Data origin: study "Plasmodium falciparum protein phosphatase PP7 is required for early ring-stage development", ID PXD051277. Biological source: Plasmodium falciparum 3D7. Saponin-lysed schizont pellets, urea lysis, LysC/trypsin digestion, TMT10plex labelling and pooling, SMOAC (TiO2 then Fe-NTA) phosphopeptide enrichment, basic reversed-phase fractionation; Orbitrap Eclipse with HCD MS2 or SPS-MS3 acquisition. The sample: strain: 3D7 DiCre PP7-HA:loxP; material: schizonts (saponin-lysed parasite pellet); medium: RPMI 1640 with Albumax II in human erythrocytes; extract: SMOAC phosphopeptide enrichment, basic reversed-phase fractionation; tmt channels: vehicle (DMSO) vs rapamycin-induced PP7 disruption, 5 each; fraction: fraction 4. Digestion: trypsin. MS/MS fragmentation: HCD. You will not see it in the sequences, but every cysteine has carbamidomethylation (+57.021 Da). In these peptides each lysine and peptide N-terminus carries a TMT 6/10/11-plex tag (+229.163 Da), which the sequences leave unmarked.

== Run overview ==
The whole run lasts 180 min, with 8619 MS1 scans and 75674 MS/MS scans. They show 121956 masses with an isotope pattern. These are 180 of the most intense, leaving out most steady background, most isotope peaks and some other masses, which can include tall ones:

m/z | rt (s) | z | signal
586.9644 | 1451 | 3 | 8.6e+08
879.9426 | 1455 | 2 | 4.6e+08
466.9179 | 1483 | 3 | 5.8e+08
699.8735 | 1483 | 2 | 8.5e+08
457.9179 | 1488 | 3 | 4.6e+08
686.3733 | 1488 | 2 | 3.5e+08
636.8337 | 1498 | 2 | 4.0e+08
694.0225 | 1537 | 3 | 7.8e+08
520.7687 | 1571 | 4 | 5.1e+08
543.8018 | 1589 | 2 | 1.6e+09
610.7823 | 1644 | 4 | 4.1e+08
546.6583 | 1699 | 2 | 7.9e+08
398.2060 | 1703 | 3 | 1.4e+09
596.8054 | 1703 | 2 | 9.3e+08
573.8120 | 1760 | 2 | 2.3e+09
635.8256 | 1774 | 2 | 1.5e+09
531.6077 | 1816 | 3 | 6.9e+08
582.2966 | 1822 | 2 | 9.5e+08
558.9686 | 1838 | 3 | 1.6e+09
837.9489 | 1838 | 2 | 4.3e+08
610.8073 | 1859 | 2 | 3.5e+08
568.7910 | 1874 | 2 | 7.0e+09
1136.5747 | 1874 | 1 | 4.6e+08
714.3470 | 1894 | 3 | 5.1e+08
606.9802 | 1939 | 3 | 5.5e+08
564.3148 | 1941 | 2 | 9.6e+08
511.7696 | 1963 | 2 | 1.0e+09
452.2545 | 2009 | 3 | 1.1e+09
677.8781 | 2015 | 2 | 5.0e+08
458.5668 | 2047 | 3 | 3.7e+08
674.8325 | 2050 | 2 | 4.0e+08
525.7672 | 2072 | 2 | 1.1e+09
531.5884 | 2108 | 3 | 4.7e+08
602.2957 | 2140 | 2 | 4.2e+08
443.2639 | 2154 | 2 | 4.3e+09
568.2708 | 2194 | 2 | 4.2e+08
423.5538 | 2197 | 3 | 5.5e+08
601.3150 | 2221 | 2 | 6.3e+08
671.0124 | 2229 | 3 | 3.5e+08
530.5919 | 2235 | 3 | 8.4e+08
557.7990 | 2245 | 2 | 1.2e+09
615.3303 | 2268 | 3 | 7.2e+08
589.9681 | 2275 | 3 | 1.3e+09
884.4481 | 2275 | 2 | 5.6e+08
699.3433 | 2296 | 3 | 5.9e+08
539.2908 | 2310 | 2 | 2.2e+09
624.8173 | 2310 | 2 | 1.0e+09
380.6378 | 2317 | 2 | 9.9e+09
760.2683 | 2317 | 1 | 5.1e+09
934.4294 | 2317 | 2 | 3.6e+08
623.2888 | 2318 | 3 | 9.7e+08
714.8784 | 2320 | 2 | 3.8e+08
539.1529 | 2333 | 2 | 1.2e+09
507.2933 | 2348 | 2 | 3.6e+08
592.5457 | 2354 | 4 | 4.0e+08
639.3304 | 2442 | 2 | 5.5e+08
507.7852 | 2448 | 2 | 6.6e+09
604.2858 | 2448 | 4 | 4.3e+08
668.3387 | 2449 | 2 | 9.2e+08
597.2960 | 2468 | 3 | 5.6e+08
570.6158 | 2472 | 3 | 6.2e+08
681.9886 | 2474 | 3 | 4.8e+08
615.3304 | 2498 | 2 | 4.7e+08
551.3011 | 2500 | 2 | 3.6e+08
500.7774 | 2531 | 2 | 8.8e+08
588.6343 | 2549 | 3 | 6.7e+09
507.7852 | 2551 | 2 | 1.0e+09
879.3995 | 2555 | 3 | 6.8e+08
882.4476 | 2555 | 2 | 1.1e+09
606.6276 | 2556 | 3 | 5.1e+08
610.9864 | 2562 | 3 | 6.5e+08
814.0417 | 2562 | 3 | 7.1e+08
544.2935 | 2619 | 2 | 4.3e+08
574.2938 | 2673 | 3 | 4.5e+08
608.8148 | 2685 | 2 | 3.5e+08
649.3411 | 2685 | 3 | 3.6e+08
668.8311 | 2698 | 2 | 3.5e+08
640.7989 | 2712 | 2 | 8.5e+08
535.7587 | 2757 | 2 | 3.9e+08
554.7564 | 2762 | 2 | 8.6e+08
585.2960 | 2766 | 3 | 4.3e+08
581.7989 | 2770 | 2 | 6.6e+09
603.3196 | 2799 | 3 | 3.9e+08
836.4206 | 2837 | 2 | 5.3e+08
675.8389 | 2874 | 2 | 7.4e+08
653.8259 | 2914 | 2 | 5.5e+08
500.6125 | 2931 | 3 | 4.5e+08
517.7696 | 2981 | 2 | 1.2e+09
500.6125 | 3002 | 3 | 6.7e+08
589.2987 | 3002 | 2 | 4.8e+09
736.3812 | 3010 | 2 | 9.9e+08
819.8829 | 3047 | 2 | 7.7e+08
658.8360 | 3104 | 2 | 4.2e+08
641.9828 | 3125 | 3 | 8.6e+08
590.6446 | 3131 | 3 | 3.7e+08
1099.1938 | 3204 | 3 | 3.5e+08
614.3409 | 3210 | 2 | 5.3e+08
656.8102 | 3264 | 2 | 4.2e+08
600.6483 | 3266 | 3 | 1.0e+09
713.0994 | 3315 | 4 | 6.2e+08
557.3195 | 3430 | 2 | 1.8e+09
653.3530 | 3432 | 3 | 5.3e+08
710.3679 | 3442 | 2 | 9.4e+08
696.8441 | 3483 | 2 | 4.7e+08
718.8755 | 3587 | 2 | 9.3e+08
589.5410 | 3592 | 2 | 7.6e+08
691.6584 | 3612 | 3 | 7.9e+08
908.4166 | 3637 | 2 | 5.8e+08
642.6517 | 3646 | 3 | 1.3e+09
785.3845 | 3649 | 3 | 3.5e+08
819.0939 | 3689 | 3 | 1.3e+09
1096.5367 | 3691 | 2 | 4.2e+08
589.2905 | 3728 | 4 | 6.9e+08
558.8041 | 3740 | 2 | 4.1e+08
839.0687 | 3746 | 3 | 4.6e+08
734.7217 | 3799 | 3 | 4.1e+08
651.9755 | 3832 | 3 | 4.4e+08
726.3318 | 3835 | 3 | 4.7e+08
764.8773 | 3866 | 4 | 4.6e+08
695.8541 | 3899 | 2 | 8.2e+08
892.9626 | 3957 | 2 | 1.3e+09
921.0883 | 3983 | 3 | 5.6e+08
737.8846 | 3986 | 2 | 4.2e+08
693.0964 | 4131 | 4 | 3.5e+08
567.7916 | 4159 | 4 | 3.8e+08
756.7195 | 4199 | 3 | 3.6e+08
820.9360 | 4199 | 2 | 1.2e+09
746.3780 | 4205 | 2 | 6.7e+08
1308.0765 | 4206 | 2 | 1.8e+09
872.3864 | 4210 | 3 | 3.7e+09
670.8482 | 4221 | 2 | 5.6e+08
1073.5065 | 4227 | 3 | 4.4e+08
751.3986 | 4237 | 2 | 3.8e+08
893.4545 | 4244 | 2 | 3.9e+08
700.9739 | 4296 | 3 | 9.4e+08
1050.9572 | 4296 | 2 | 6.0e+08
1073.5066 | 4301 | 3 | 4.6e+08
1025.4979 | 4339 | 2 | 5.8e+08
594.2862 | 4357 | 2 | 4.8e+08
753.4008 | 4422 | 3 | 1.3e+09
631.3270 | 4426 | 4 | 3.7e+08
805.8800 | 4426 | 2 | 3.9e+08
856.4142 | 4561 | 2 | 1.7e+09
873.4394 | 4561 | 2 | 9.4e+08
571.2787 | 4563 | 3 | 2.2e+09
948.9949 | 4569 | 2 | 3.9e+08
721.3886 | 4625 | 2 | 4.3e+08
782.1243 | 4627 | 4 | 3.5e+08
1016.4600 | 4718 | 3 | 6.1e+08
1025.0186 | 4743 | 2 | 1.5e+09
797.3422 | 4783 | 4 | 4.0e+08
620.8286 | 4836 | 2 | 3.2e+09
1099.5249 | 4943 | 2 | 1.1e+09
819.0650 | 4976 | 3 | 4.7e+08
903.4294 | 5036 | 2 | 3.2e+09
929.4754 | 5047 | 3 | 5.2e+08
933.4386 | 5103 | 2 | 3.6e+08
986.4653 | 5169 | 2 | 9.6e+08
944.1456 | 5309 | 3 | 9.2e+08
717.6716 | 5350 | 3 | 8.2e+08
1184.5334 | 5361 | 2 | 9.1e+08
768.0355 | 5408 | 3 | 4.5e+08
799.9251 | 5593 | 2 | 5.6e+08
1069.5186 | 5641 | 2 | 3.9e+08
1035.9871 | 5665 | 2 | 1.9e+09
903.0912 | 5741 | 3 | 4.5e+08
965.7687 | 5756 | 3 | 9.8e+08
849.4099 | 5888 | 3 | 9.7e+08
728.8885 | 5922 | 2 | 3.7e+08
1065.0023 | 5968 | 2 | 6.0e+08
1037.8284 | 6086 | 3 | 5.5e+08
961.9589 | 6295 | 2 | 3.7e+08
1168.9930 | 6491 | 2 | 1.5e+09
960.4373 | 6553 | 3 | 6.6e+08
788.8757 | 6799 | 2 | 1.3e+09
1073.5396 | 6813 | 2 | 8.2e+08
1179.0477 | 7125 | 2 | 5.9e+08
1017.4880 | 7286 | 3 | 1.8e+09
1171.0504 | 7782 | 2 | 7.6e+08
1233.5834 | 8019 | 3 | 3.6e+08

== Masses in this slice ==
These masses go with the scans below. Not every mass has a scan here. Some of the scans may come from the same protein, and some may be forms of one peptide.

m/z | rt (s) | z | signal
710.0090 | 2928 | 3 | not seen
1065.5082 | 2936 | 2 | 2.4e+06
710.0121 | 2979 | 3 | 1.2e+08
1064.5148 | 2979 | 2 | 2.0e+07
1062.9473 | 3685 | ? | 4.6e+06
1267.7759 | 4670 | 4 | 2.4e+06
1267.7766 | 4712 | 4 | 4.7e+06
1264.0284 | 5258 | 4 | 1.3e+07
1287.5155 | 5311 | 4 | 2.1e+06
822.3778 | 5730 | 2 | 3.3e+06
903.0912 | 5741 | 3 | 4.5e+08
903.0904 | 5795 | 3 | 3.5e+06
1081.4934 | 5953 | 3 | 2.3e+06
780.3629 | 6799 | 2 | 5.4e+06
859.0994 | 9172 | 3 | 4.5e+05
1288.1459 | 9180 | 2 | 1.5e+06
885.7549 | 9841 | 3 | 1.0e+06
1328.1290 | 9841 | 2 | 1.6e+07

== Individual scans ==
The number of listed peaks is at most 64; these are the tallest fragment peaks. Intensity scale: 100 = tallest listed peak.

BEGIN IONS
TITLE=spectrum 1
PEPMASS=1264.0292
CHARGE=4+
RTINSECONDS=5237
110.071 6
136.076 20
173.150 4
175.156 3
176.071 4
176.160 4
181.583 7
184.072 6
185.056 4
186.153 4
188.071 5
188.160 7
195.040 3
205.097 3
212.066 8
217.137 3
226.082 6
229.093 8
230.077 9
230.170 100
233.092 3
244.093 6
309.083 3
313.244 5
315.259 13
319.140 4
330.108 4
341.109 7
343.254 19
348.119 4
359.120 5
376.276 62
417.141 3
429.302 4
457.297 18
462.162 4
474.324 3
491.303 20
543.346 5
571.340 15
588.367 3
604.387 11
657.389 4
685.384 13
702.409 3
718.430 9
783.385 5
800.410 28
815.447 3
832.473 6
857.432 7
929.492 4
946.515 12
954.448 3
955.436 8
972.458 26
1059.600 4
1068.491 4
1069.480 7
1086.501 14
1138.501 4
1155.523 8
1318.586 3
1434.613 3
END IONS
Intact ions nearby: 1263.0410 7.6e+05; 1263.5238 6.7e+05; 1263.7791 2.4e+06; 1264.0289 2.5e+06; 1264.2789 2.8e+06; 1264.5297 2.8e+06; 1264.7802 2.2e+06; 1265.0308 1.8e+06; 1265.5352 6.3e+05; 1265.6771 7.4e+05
Candidate: LNNNDGDNS[+79.9663]YDNENDMINNDYNERHS[+79.9663]GNNSYINNNLDK picked at isotope +2
How sure: unlikely
Lower-ranked matches: LNNNDGDNS[+79.9663]YDNENDMINNDYNERHSGNNS[+79.9663]YINNNLDK picked at isotope +2 [unlikely]; LNNNDGDNS[+79.9663]YDNENDMINNDY[+79.9663]NERHSGNNSYINNNLDK picked at isotope +2 [unlikely]; LNNNDGDNS[+79.9663]YDNENDMINNDYNERHSGNNSY[+79.9663]INNNLDK picked at isotope +2 [unlikely]
Protein: Major facilitator superfamily-related transporter, putative (PF3D7_0614300, C6KSY4), if the peptide is right
Interpreted peaks for the first candidate:
mz,ion
110.07,imm(H)
136.08,imm(Y)
226.08,internal-NE-H2O
229.09,internal-NN
230.08,internal-ND
230.17,cleaved tag
244.09,internal-NE
315.26,a1
341.11,internal-DNE-H2O
343.25,b1
359.12,internal-DNE
376.28,y1
429.30,a2
457.30,b2
491.30,y2
543.35,a3
571.34,b3
604.39,y3
657.39,a4
685.38,b4
718.43,y4
783.39,b5-NH3
800.41,b5
815.45,y5-NH3
832.47,y5
857.43,b6
929.49,y6-NH3
946.52,y6
954.45,b7-H2O
955.44,b7-NH3
972.46,b7
1059.60,y7
1068.49,b8-H2O
1069.48,b8-NH3
1086.50,b8
1155.52,b9-H3PO4
1318.59,b10-H3PO4

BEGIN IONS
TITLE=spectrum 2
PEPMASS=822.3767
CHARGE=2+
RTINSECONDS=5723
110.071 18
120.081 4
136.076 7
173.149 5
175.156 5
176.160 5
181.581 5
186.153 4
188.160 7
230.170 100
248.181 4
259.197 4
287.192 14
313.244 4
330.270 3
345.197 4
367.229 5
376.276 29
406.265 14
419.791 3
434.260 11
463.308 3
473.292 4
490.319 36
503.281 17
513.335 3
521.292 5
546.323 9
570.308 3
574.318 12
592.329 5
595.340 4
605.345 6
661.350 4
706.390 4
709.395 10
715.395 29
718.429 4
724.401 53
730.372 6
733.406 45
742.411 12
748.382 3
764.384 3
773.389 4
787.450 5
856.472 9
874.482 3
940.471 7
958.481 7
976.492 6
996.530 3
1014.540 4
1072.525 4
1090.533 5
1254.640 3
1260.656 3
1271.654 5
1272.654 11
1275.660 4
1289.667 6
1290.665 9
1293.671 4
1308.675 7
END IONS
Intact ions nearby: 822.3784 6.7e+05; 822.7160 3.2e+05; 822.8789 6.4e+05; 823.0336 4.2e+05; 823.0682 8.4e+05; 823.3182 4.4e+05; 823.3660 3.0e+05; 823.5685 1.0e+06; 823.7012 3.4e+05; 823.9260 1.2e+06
Candidate: not identified

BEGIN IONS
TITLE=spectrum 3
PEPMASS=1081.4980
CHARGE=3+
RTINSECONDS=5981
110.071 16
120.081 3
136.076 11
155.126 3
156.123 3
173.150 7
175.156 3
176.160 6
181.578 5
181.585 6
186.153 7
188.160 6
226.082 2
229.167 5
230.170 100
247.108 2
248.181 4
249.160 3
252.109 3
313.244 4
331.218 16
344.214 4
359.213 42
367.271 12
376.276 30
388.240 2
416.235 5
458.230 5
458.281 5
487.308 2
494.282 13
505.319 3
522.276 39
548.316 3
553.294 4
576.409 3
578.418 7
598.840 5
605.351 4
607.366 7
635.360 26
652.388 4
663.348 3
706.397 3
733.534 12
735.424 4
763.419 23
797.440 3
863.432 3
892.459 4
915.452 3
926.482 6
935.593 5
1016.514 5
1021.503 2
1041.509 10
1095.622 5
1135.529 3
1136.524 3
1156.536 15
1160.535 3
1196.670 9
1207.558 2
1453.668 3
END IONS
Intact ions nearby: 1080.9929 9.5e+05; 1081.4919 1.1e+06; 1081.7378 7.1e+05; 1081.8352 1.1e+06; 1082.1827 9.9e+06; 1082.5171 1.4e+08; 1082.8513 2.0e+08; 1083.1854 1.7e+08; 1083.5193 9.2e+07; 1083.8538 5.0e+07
Candidate: EYIQYDDLS[+79.9663]DNS[+79.9663]TITCSDKK
How sure: likely
Lower-ranked matches: EYIQYDDLS[+79.9663]DNST[+79.9663]ITCSDKK [unlikely]
Protein: Uncharacterized protein (PF3D7_0920400, Q8I2U9)
Interpreted peaks for the first candidate:
mz,ion
136.08,imm(Y)
230.17,cleaved tag
331.22,a1
359.21,b1
367.27,y2++
376.28,y1
494.28,a2
522.28,b2
548.32,y5++
598.84,y6++
607.37,a3
635.36,b3
733.53,y2
735.42,a4
763.42,b4
797.44,y10-H3PO4++
926.48,b5
935.59,y4
1041.51,b6
1095.62,y5
1156.54,b7
1196.67,y6
1453.67,b10-H3PO4

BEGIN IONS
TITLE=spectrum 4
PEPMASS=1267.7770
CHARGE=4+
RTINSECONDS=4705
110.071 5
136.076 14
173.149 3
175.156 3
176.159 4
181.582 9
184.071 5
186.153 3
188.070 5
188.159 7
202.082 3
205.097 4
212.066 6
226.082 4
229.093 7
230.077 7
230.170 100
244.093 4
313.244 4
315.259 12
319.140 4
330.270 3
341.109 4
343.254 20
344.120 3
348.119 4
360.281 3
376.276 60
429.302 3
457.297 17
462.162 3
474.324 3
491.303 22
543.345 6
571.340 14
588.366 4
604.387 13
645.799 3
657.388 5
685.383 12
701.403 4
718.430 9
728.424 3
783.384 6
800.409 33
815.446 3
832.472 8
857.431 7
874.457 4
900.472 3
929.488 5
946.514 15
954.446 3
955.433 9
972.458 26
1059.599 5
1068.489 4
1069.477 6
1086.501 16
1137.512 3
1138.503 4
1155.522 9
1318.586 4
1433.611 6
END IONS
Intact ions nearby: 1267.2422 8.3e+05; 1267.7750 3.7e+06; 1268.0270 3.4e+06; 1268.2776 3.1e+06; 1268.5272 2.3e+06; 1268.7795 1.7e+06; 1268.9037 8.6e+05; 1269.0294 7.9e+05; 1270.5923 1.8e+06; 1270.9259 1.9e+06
Candidate: LNNNDGDNS[+79.9663]YDNENDM[+15.9949]INNDYNERHS[+79.9663]GNNSYINNNLDK picked at isotope +1
How sure: unlikely
Lower-ranked matches: LNNNDGDNS[+79.9663]YDNENDM[+15.9949]INNDYNERHSGNNS[+79.9663]YINNNLDK picked at isotope +1 [unlikely]; LNNNDGDNS[+79.9663]YDNENDM[+15.9949]INNDY[+79.9663]NERHSGNNSYINNNLDK picked at isotope +1 [unlikely]; LNNNDGDNS[+79.9663]YDNENDM[+15.9949]INNDYNERHSGNNSY[+79.9663]INNNLDK picked at isotope +1 [unlikely]
Protein: Major facilitator superfamily-related transporter, putative (PF3D7_0614300, C6KSY4)
Interpreted peaks for the first candidate:
mz,ion
110.07,imm(H)
136.08,imm(Y)
184.07,internal-NS-H2O
202.08,internal-NS
226.08,internal-NE-H2O
229.09,internal-NN
230.08,internal-ND
230.17,cleaved tag
244.09,internal-NE
315.26,a1
343.25,b1
344.12,internal-NND
376.28,y1
429.30,a2
457.30,b2
491.30,y2
543.35,a3
571.34,b3
604.39,y3
657.39,a4
685.38,b4
701.40,y4-NH3
718.43,y4
783.38,b5-NH3
800.41,b5
815.45,y5-NH3
832.47,y5
857.43,b6
929.49,y6-NH3
946.51,y6
954.45,b7-H2O
955.43,b7-NH3
972.46,b7
1059.60,y7
1068.49,b8-H2O
1069.48,b8-NH3
1086.50,b8
1155.52,b9-H3PO4
1318.59,b10-H3PO4
1433.61,b11-H3PO4

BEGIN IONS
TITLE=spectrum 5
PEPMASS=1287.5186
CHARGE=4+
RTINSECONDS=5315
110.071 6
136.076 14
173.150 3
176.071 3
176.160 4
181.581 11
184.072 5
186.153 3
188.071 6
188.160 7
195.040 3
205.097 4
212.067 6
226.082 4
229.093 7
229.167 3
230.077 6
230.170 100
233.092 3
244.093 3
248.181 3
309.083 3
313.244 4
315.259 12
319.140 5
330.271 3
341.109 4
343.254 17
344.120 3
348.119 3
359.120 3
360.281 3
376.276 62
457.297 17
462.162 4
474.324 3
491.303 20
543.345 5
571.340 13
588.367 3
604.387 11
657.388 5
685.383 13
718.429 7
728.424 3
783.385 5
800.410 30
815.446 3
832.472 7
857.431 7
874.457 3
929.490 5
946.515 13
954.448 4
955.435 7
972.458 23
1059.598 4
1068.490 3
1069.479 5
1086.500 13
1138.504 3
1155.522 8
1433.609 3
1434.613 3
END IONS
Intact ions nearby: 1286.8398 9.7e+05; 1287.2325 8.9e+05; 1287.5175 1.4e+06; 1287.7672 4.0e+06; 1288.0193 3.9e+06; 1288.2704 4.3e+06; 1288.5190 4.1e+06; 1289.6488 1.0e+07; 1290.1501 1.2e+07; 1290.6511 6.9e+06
Candidate: LNNNDGDNS[+79.9663]YDNENDM[+15.9949]INNDYNERHS[+79.9663]GNNS[+79.9663]YINNNLDK
How sure: unlikely
Lower-ranked matches: LNNNDGDNS[+79.9663]YDNENDM[+15.9949]INNDY[+79.9663]NERHS[+79.9663]GNNSYINNNLDK [unlikely]; LNNNDGDNS[+79.9663]YDNENDM[+15.9949]INNDY[+79.9663]NERHSGNNS[+79.9663]YINNNLDK [unlikely]; LNNNDGDNS[+79.9663]YDNENDM[+15.9949]INNDYNERHS[+79.9663]GNNSY[+79.9663]INNNLDK [unlikely]
Protein: Major facilitator superfamily-related transporter, putative (PF3D7_0614300, C6KSY4), if the peptide is right
Interpreted peaks for the first candidate:
mz,ion
110.07,imm(H)
136.08,imm(Y)
226.08,internal-NE-H2O
229.09,internal-NN
230.08,internal-ND
230.17,cleaved tag
244.09,internal-NE
315.26,a1
341.11,internal-DNE-H2O
343.25,b1
344.12,internal-NND
359.12,internal-DNE
376.28,y1
457.30,b2
491.30,y2
543.35,a3
571.34,b3
604.39,y3
657.39,a4
685.38,b4
718.43,y4
783.39,b5-NH3
800.41,b5
815.45,y5-NH3
832.47,y5
857.43,b6
929.49,y6-NH3
946.52,y6
954.45,b7-H2O
955.44,b7-NH3
972.46,b7
1059.60,y7
1068.49,b8-H2O
1069.48,b8-NH3
1086.50,b8
1155.52,b9-H3PO4
1433.61,b11-H3PO4
1434.61,b11-H3PO4 M+1

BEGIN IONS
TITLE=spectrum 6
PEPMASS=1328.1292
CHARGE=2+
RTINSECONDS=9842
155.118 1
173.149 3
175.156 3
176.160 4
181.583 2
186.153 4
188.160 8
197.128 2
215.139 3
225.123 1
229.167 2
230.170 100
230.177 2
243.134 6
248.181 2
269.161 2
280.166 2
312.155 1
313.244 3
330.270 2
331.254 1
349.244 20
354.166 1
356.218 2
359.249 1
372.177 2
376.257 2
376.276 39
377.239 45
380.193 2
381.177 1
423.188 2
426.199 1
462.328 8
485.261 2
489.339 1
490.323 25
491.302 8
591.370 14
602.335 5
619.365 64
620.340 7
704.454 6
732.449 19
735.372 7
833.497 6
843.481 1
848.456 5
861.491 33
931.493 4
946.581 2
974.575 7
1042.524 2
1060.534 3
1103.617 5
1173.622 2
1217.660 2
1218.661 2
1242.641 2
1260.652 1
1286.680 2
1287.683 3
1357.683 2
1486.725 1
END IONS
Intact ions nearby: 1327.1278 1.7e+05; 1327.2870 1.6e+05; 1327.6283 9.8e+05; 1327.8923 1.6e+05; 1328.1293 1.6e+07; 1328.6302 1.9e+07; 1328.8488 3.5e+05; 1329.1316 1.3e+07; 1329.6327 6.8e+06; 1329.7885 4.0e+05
Candidate: FLEIEIENS[+79.9663]IET[+79.9663]LDEDK
How sure: confident
Lower-ranked matches: nothing close
Protein: Major facilitator superfamily-related transporter, putative (PF3D7_0614300, C6KSY4)
Interpreted peaks:
mz,ion
215.14,internal-LE-CO
225.12,internal-LE-H2O
230.17,cleaved tag
243.13,internal-LE
349.24,a1
354.17,internal-EIE-H2O
356.22,internal-LEI
359.25,y1-NH3
372.18,internal-EIE
376.28,y1
377.24,b1
462.33,a2
485.26,internal-LEIE
490.32,b2
491.30,y2
591.37,a3
602.34,y3-H2O
619.37,b3
620.34,y3
704.45,a4
732.45,b4
735.37,y4
833.50,a5
843.48,b5-H2O
848.46,y5
861.49,b5
931.49,y6-H3PO4
946.58,a6
974.58,b6
1060.53,y7-H3PO4
1103.62,b7
1173.62,y8-H3PO4
1217.66,b8
1218.66,b8 M+1
1286.68,b9-H3PO4
1287.68,b9-H3PO4 M+1

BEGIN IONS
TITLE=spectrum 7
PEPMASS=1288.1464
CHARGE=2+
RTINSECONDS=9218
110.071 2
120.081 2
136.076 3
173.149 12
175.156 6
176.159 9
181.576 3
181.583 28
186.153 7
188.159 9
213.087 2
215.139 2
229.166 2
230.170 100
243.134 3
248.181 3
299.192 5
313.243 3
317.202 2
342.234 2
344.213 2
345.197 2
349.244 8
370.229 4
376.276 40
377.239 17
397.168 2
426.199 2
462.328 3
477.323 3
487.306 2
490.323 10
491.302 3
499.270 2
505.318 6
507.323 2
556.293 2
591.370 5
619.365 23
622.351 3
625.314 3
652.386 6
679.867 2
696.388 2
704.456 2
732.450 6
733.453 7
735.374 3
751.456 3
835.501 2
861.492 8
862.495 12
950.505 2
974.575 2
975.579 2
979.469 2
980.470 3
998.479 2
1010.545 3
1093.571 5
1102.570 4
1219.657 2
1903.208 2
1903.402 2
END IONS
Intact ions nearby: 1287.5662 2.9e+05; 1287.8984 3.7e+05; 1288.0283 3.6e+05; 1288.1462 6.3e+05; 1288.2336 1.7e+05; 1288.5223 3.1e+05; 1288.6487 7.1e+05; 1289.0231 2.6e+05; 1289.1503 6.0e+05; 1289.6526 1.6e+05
Relative to scan 6, the neutral mass is about 79.97 Da lighter. The peaks in common include scan 6's b2, b3, b4, b5, b6, y1, y2 and y4.
Candidate: FLEIEIENS[+79.9663]IETLDEDK
How sure: possible
Lower-ranked matches: FLEIEIENSIET[+79.9663]LDEDK [possible]
Protein: Major facilitator superfamily-related transporter, putative (PF3D7_0614300, C6KSY4)
Interpreted peaks for the first candidate:
mz,ion
120.08,imm(F)
230.17,cleaved tag
349.24,a1
376.28,y1
377.24,b1
462.33,a2
490.32,b2
491.30,y2
591.37,a3
619.37,b3
704.46,a4
732.45,b4
735.37,y4
861.49,b5
974.58,b6
975.58,b6 M+1

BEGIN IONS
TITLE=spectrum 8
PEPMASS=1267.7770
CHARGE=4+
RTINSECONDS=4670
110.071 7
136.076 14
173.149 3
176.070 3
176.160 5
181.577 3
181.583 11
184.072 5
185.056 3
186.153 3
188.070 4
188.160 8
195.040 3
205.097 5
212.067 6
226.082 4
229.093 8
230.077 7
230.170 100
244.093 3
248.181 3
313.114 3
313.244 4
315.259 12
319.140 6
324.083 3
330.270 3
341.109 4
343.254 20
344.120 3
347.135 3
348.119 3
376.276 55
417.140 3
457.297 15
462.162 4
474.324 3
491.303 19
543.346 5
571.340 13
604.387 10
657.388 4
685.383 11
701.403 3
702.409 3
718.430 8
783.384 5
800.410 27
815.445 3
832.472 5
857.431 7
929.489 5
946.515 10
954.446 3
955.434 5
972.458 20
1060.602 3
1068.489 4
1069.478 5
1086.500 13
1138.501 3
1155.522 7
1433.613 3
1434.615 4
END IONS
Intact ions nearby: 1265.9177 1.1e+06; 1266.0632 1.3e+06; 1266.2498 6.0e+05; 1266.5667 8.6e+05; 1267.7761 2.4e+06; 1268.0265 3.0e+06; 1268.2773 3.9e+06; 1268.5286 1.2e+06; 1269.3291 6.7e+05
Candidate: LNNNDGDNS[+79.9663]YDNENDM[+15.9949]INNDYNERHSGNNS[+79.9663]YINNNLDK picked at isotope +1
How sure: unlikely
Lower-ranked matches: LNNNDGDNS[+79.9663]YDNENDM[+15.9949]INNDYNERHS[+79.9663]GNNSYINNNLDK picked at isotope +1 [unlikely]; LNNNDGDNS[+79.9663]YDNENDM[+15.9949]INNDY[+79.9663]NERHSGNNSYINNNLDK picked at isotope +1 [unlikely]; LNNNDGDNS[+79.9663]YDNENDM[+15.9949]INNDYNERHSGNNSY[+79.9663]INNNLDK picked at isotope +1 [unlikely]
Protein: Major facilitator superfamily-related transporter, putative (PF3D7_0614300, C6KSY4), if the peptide is right
Interpreted peaks for the first candidate:
mz,ion
110.07,imm(H)
136.08,imm(Y)
226.08,internal-NE-H2O
229.09,internal-NN
230.08,internal-ND
230.17,cleaved tag
244.09,internal-NE
315.26,a1
343.25,b1
344.12,internal-NND
376.28,y1
457.30,b2
491.30,y2
543.35,a3
571.34,b3
604.39,y3
657.39,a4
685.38,b4
701.40,y4-NH3
702.41,y4-NH3 M+1
718.43,y4
783.38,b5-NH3
800.41,b5
815.45,y5-NH3
832.47,y5
857.43,b6
929.49,y6-NH3
946.52,y6
954.45,b7-H2O
955.43,b7-NH3
972.46,b7
1068.49,b8-H2O
1069.48,b8-NH3
1086.50,b8
1155.52,b9-H3PO4
1433.61,b11-H3PO4
1434.62,b11-H3PO4 M+1

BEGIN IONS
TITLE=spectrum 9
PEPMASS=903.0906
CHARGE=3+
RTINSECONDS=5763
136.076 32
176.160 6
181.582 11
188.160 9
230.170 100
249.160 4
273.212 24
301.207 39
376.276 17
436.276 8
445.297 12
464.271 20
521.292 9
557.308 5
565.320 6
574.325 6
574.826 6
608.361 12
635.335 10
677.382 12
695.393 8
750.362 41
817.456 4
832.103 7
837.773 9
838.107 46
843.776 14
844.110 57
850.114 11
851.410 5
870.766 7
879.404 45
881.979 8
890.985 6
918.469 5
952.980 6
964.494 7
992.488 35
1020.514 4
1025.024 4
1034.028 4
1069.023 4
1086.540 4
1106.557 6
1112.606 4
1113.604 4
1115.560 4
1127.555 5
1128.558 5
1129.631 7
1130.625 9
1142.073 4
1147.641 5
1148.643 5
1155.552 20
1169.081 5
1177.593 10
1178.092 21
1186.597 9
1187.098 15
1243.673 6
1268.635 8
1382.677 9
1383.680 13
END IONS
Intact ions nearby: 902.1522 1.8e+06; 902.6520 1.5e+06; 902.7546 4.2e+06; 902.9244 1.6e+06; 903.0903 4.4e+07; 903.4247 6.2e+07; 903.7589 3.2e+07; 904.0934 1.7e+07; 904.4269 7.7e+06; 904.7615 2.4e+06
Candidate: AYGNDELYLNPAQRS[+79.9663]YS[+79.9663]K
How sure: likely
Lower-ranked matches: AYGNDELY[+79.9663]LNPAQRSYS[+79.9663]K [unlikely]
Protein: Major facilitator superfamily-related transporter, putative (PF3D7_0614300, C6KSY4)
Interpreted peaks for the first candidate:
mz,ion
136.08,imm(Y)
230.17,cleaved tag
273.21,a1
301.21,b1
376.28,y1
436.28,a2
445.30,y2-H3PO4
464.27,b2
521.29,b3
608.36,y3-H3PO4
635.34,b4
750.36,b5
851.41,a6
879.40,b6
964.49,a7
992.49,b7
1127.56,a8
1128.56,a8 M+1
1155.55,b8
1268.64,b9
1382.68,b10
1383.68,b10 M+1

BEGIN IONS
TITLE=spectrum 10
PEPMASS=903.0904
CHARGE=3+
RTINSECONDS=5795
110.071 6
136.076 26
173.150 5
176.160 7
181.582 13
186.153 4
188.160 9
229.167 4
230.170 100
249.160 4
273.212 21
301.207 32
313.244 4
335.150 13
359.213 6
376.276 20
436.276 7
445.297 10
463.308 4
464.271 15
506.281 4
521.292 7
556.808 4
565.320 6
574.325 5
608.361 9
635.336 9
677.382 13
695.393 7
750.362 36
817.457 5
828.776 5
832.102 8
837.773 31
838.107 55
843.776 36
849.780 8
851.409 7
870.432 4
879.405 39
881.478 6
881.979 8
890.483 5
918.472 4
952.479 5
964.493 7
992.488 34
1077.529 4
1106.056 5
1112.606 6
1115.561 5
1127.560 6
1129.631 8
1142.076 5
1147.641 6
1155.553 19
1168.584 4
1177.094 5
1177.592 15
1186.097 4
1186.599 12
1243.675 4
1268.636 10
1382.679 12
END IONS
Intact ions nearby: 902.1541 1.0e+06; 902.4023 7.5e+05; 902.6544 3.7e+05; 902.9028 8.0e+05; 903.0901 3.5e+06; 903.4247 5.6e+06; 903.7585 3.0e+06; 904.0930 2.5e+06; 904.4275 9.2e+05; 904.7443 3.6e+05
Candidate: AYGNDELY[+79.9663]LNPAQRS[+79.9663]YSK
How sure: unlikely
Lower-ranked matches: AYGNDELY[+79.9663]LNPAQRSYS[+79.9663]K [unlikely]; AYGNDELYLNPAQRS[+79.9663]YS[+79.9663]K [unlikely]
Protein: Major facilitator superfamily-related transporter, putative (PF3D7_0614300, C6KSY4)
Interpreted peaks for the first candidate:
mz,ion
136.08,imm(Y)
230.17,cleaved tag
273.21,a1
301.21,b1
376.28,y1
436.28,a2
445.30,y2-H2O
463.31,y2
464.27,b2
521.29,b3
574.33,y8-H3PO4++
608.36,y3-H2O
635.34,b4
695.39,y4-H3PO4
750.36,b5
851.41,a6
870.43,p-H3PO4+++
879.41,b6
964.49,a7
992.49,b7
1077.53,y6
1147.64,y8-H3PO4

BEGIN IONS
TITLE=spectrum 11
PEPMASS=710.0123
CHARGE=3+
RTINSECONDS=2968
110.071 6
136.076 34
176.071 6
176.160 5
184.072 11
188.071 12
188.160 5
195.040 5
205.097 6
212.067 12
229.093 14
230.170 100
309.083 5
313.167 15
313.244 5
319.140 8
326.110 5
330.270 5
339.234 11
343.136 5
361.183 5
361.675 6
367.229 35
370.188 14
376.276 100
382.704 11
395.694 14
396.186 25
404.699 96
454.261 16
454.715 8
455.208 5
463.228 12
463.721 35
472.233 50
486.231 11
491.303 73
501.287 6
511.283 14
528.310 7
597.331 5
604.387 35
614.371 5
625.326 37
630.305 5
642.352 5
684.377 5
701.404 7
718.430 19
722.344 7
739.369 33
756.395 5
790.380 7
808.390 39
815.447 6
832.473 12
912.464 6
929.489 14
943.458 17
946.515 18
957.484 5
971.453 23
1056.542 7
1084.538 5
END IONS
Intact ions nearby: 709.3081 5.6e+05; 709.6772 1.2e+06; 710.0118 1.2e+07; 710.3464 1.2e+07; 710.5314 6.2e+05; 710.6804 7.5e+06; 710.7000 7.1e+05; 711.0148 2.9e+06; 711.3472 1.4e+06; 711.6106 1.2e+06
Candidate: HSGNNS[+79.9663]YINNNLDK
How sure: confident
Lower-ranked matches: nothing close
Protein: Major facilitator superfamily-related transporter, putative (PF3D7_0614300, C6KSY4)
Interpreted peaks:
mz,ion
110.07,imm(H)
136.08,imm(Y)
229.09,internal-NN
230.17,cleaved tag
313.17,b4++
339.23,a1
343.14,internal-NNN
361.18,b5-H2O++
361.68,b5-NH3++
367.23,b1
370.19,b5++
376.28,y1
404.70,b6-H3PO4++
454.26,b2
486.23,b7-H3PO4++
491.30,y2
511.28,b3
597.33,a4
604.39,y3
625.33,b4
701.40,y4-NH3
718.43,y4
722.34,b5-NH3
739.37,b5
808.39,b6-H3PO4
815.45,y5-NH3
832.47,y5
929.49,y6-NH3
946.52,y6
971.45,b7-H3PO4
1084.54,b8-H3PO4

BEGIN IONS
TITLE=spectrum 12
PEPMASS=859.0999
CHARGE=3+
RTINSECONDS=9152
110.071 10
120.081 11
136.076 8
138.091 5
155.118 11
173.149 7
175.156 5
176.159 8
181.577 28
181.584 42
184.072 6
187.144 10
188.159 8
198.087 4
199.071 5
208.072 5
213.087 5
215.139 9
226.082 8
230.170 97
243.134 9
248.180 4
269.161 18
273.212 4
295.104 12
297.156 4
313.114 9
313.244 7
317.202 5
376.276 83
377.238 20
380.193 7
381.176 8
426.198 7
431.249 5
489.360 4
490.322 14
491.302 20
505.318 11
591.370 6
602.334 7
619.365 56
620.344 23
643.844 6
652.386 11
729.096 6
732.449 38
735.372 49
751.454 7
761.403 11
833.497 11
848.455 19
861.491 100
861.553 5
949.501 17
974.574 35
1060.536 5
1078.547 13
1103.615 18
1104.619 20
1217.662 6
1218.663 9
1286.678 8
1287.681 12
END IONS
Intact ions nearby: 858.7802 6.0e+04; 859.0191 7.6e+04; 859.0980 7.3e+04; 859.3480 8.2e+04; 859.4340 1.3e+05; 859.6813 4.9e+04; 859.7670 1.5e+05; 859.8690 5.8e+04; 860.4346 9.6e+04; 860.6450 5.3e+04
Against scan 6, this peptide measures about 79.97 Da lighter. Shared peaks include that scan's b6, b7, b8, y1, y2, y3, y4 and y5.
Candidate: FLEIEIENS[+79.9663]IETLDEDK
How sure: confident
Lower-ranked matches: nothing close
Protein: Major facilitator superfamily-related transporter, putative (PF3D7_0614300, C6KSY4)
Interpreted peaks:
mz,ion
120.08,imm(F)
187.14,internal-TL-CO
215.14,internal-TL
230.17,cleaved tag
243.13,internal-LE
376.28,y1
377.24,b1
490.32,b2
491.30,y2
591.37,a3
602.33,y3-H2O
619.37,b3
620.34,y3
732.45,b4
735.37,y4
833.50,a5
848.46,y5
861.49,b5
949.50,y6
974.57,b6
1060.54,y7-H2O
1078.55,y7
1103.62,b7
1104.62,b7 M+1
1217.66,b8
1286.68,b9-H3PO4
1287.68,b9-H3PO4 M+1

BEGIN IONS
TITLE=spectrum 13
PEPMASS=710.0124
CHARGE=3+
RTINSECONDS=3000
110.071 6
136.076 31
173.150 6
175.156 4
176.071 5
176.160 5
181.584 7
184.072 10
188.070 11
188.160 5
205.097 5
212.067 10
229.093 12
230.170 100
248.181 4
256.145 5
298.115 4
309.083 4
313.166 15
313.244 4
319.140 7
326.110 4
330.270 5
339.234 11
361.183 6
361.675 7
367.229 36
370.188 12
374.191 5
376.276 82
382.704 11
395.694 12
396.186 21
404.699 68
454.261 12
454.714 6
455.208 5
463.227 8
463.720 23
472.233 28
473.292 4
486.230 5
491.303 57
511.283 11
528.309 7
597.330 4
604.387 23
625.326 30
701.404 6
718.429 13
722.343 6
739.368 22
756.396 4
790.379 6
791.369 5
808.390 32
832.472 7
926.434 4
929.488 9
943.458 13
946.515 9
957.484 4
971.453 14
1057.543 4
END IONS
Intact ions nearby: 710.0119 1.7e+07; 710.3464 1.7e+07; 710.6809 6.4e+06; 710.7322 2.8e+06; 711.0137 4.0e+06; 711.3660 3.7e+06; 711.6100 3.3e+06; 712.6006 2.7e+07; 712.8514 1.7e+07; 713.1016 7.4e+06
The same precursor as scan 11. The peaks in common include that scan's b5, b5++, y1, y2, y3, y4, y5 and y6.
Candidate: HSGNNS[+79.9663]YINNNLDK
How sure: confident
Lower-ranked matches: nothing close
Protein: Major facilitator superfamily-related transporter, putative (PF3D7_0614300, C6KSY4)
Interpreted peaks:
mz,ion
110.07,imm(H)
136.08,imm(Y)
229.09,internal-NN
230.17,cleaved tag
256.15,b3++
313.17,b4++
339.23,a1
361.18,b5-H2O++
361.68,b5-NH3++
367.23,b1
370.19,b5++
376.28,y1
404.70,b6-H3PO4++
454.26,b2
473.29,y2-H2O
486.23,b7-H3PO4++
491.30,y2
511.28,b3
597.33,a4
604.39,y3
625.33,b4
701.40,y4-NH3
718.43,y4
722.34,b5-NH3
739.37,b5
808.39,b6-H3PO4
832.47,y5
929.49,y6-NH3
946.52,y6
971.45,b7-H3PO4

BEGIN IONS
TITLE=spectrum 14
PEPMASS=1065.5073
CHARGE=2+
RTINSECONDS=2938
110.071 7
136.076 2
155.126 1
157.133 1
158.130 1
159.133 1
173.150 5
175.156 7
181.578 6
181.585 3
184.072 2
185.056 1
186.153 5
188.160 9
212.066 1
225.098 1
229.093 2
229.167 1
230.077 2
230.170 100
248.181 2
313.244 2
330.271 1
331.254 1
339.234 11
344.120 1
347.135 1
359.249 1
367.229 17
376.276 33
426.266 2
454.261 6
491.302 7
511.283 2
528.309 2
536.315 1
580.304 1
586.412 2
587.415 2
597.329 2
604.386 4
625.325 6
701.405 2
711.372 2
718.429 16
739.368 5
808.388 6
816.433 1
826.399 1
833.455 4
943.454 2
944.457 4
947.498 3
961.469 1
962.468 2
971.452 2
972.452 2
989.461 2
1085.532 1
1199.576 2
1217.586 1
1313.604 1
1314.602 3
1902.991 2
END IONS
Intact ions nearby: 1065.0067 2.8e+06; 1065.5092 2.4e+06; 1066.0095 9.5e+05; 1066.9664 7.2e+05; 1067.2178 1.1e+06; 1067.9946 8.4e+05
Candidate: HSGNNSY[+79.9663]INN[+0.9840]NLDK picked at isotope +1
How sure: probable
Lower-ranked matches: nothing close
Protein: Major facilitator superfamily-related transporter, putative (PF3D7_0614300, C6KSY4)
Interpreted peaks:
mz,ion
110.07,imm(H)
136.08,imm(Y)
229.09,internal-NN
230.08,internal-NN[+0.9840]
230.17,cleaved tag
339.23,a1
344.12,internal-NN[+0.9840]N
359.25,y1-NH3
367.23,b1
376.28,y1
426.27,a2
454.26,b2
491.30,y2
511.28,b3
597.33,a4
604.39,y3
625.33,b4
701.41,y4-NH3
711.37,a5
718.43,y4
739.37,b5
808.39,b6-H2O
816.43,y5-NH3
826.40,b6
833.46,y5
947.50,y6

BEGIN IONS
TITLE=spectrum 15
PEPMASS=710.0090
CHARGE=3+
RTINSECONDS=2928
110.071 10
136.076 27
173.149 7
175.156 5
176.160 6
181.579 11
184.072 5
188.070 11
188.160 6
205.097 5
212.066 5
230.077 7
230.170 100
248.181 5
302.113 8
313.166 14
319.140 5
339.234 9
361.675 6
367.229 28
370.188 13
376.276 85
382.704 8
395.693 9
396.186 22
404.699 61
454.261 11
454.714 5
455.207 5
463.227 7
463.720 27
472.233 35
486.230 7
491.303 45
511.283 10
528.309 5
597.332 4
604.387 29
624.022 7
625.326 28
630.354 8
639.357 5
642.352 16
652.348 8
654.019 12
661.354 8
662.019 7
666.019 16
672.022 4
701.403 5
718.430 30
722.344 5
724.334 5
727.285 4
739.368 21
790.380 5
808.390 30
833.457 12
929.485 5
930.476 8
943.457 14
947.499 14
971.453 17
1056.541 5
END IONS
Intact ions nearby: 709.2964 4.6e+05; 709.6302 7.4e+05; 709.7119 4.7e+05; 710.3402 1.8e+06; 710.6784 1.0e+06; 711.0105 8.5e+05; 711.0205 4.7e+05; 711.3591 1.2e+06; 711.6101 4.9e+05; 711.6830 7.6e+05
Same precursor as scan 11. Shared peaks include that scan's b4, b4++, b5, b5++, y1, y2, y3 and y4.
Candidate: HSGNNS[+79.9663]YINNNLDK
How sure: confident
Lower-ranked matches: nothing close
Protein: Major facilitator superfamily-related transporter, putative (PF3D7_0614300, C6KSY4)
Interpreted peaks:
mz,ion
110.07,imm(H)
136.08,imm(Y)
230.17,cleaved tag
313.17,b4++
339.23,a1
361.68,b5-NH3++
367.23,b1
370.19,b5++
376.28,y1
404.70,b6-H3PO4++
454.26,b2
486.23,b7-H3PO4++
491.30,y2
511.28,b3
597.33,a4
604.39,y3
625.33,b4
701.40,y4-NH3
718.43,y4
722.34,b5-NH3
739.37,b5
808.39,b6-H3PO4
929.49,y6-NH3
971.45,b7-H3PO4

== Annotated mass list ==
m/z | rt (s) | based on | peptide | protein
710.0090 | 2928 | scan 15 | HSGNNS[+79.9663]YINNNLDK | Major facilitator superfamily-related transporter, putative (C6KSY4)
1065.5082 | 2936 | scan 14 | HSGNNSY[+79.9663]INN[+0.9840]NLDK picked at isotope +1 | Major facilitator superfamily-related transporter, putative (C6KSY4)
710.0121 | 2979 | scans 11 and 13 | HSGNNS[+79.9663]YINNNLDK | Major facilitator superfamily-related transporter, putative (C6KSY4)
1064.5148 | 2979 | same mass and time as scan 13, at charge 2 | HSGNNS[+79.9663]YINNNLDK | Major facilitator superfamily-related transporter, putative (C6KSY4)
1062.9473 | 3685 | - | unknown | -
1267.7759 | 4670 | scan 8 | LNNNDGDNS[+79.9663]YDNENDM[+15.9949]INNDYNERHSGNNS[+79.9663]YINNNLDK picked at isotope +1 (only a guess) | Major facilitator superfamily-related transporter, putative (C6KSY4), if the peptide is right
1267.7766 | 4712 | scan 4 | LNNNDGDNS[+79.9663]YDNENDM[+15.9949]INNDYNERHS[+79.9663]GNNSYINNNLDK picked at isotope +1 (site uncertain) | Major facilitator superfamily-related transporter, putative (C6KSY4)
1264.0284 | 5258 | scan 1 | LNNNDGDNS[+79.9663]YDNENDMINNDYNERHS[+79.9663]GNNSYINNNLDK picked at isotope +2 (only a guess) | Major facilitator superfamily-related transporter, putative (C6KSY4), if the peptide is right
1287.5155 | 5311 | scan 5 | LNNNDGDNS[+79.9663]YDNENDM[+15.9949]INNDYNERHS[+79.9663]GNNS[+79.9663]YINNNLDK (only a guess) | Major facilitator superfamily-related transporter, putative (C6KSY4), if the peptide is right
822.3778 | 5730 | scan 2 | unknown | -
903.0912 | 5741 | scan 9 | AYGNDELYLNPAQRS[+79.9663]YS[+79.9663]K (site uncertain) | Major facilitator superfamily-related transporter, putative (C6KSY4)
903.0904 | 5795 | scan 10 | AYGNDELY[+79.9663]LNPAQRS[+79.9663]YSK (site uncertain) | Major facilitator superfamily-related transporter, putative (C6KSY4)
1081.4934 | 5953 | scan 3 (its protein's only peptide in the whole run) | EYIQYDDLS[+79.9663]DNS[+79.9663]TITCSDKK (site uncertain) | Uncharacterized protein (Q8I2U9) (rests on one peptide)
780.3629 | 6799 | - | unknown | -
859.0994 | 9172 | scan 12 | FLEIEIENS[+79.9663]IETLDEDK | Major facilitator superfamily-related transporter, putative (C6KSY4)
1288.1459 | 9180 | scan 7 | FLEIEIENS[+79.9663]IETLDEDK (site uncertain) | Major facilitator superfamily-related transporter, putative (C6KSY4)
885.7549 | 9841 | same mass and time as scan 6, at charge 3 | FLEIEIENS[+79.9663]IET[+79.9663]LDEDK | Major facilitator superfamily-related transporter, putative (C6KSY4)
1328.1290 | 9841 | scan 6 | FLEIEIENS[+79.9663]IET[+79.9663]LDEDK | Major facilitator superfamily-related transporter, putative (C6KSY4)

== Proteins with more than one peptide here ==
- Scans 4, 6, 7, 9, 10, 11, 12, 13, 14 and 15: 4 peptides of Major facilitator superfamily-related transporter, putative (PF3D7_0614300, C6KSY4). These scans cover residues 501-538, 544-561 and 567-583 of its 853 residues. Scans 1, 5 and 8 may belong here too.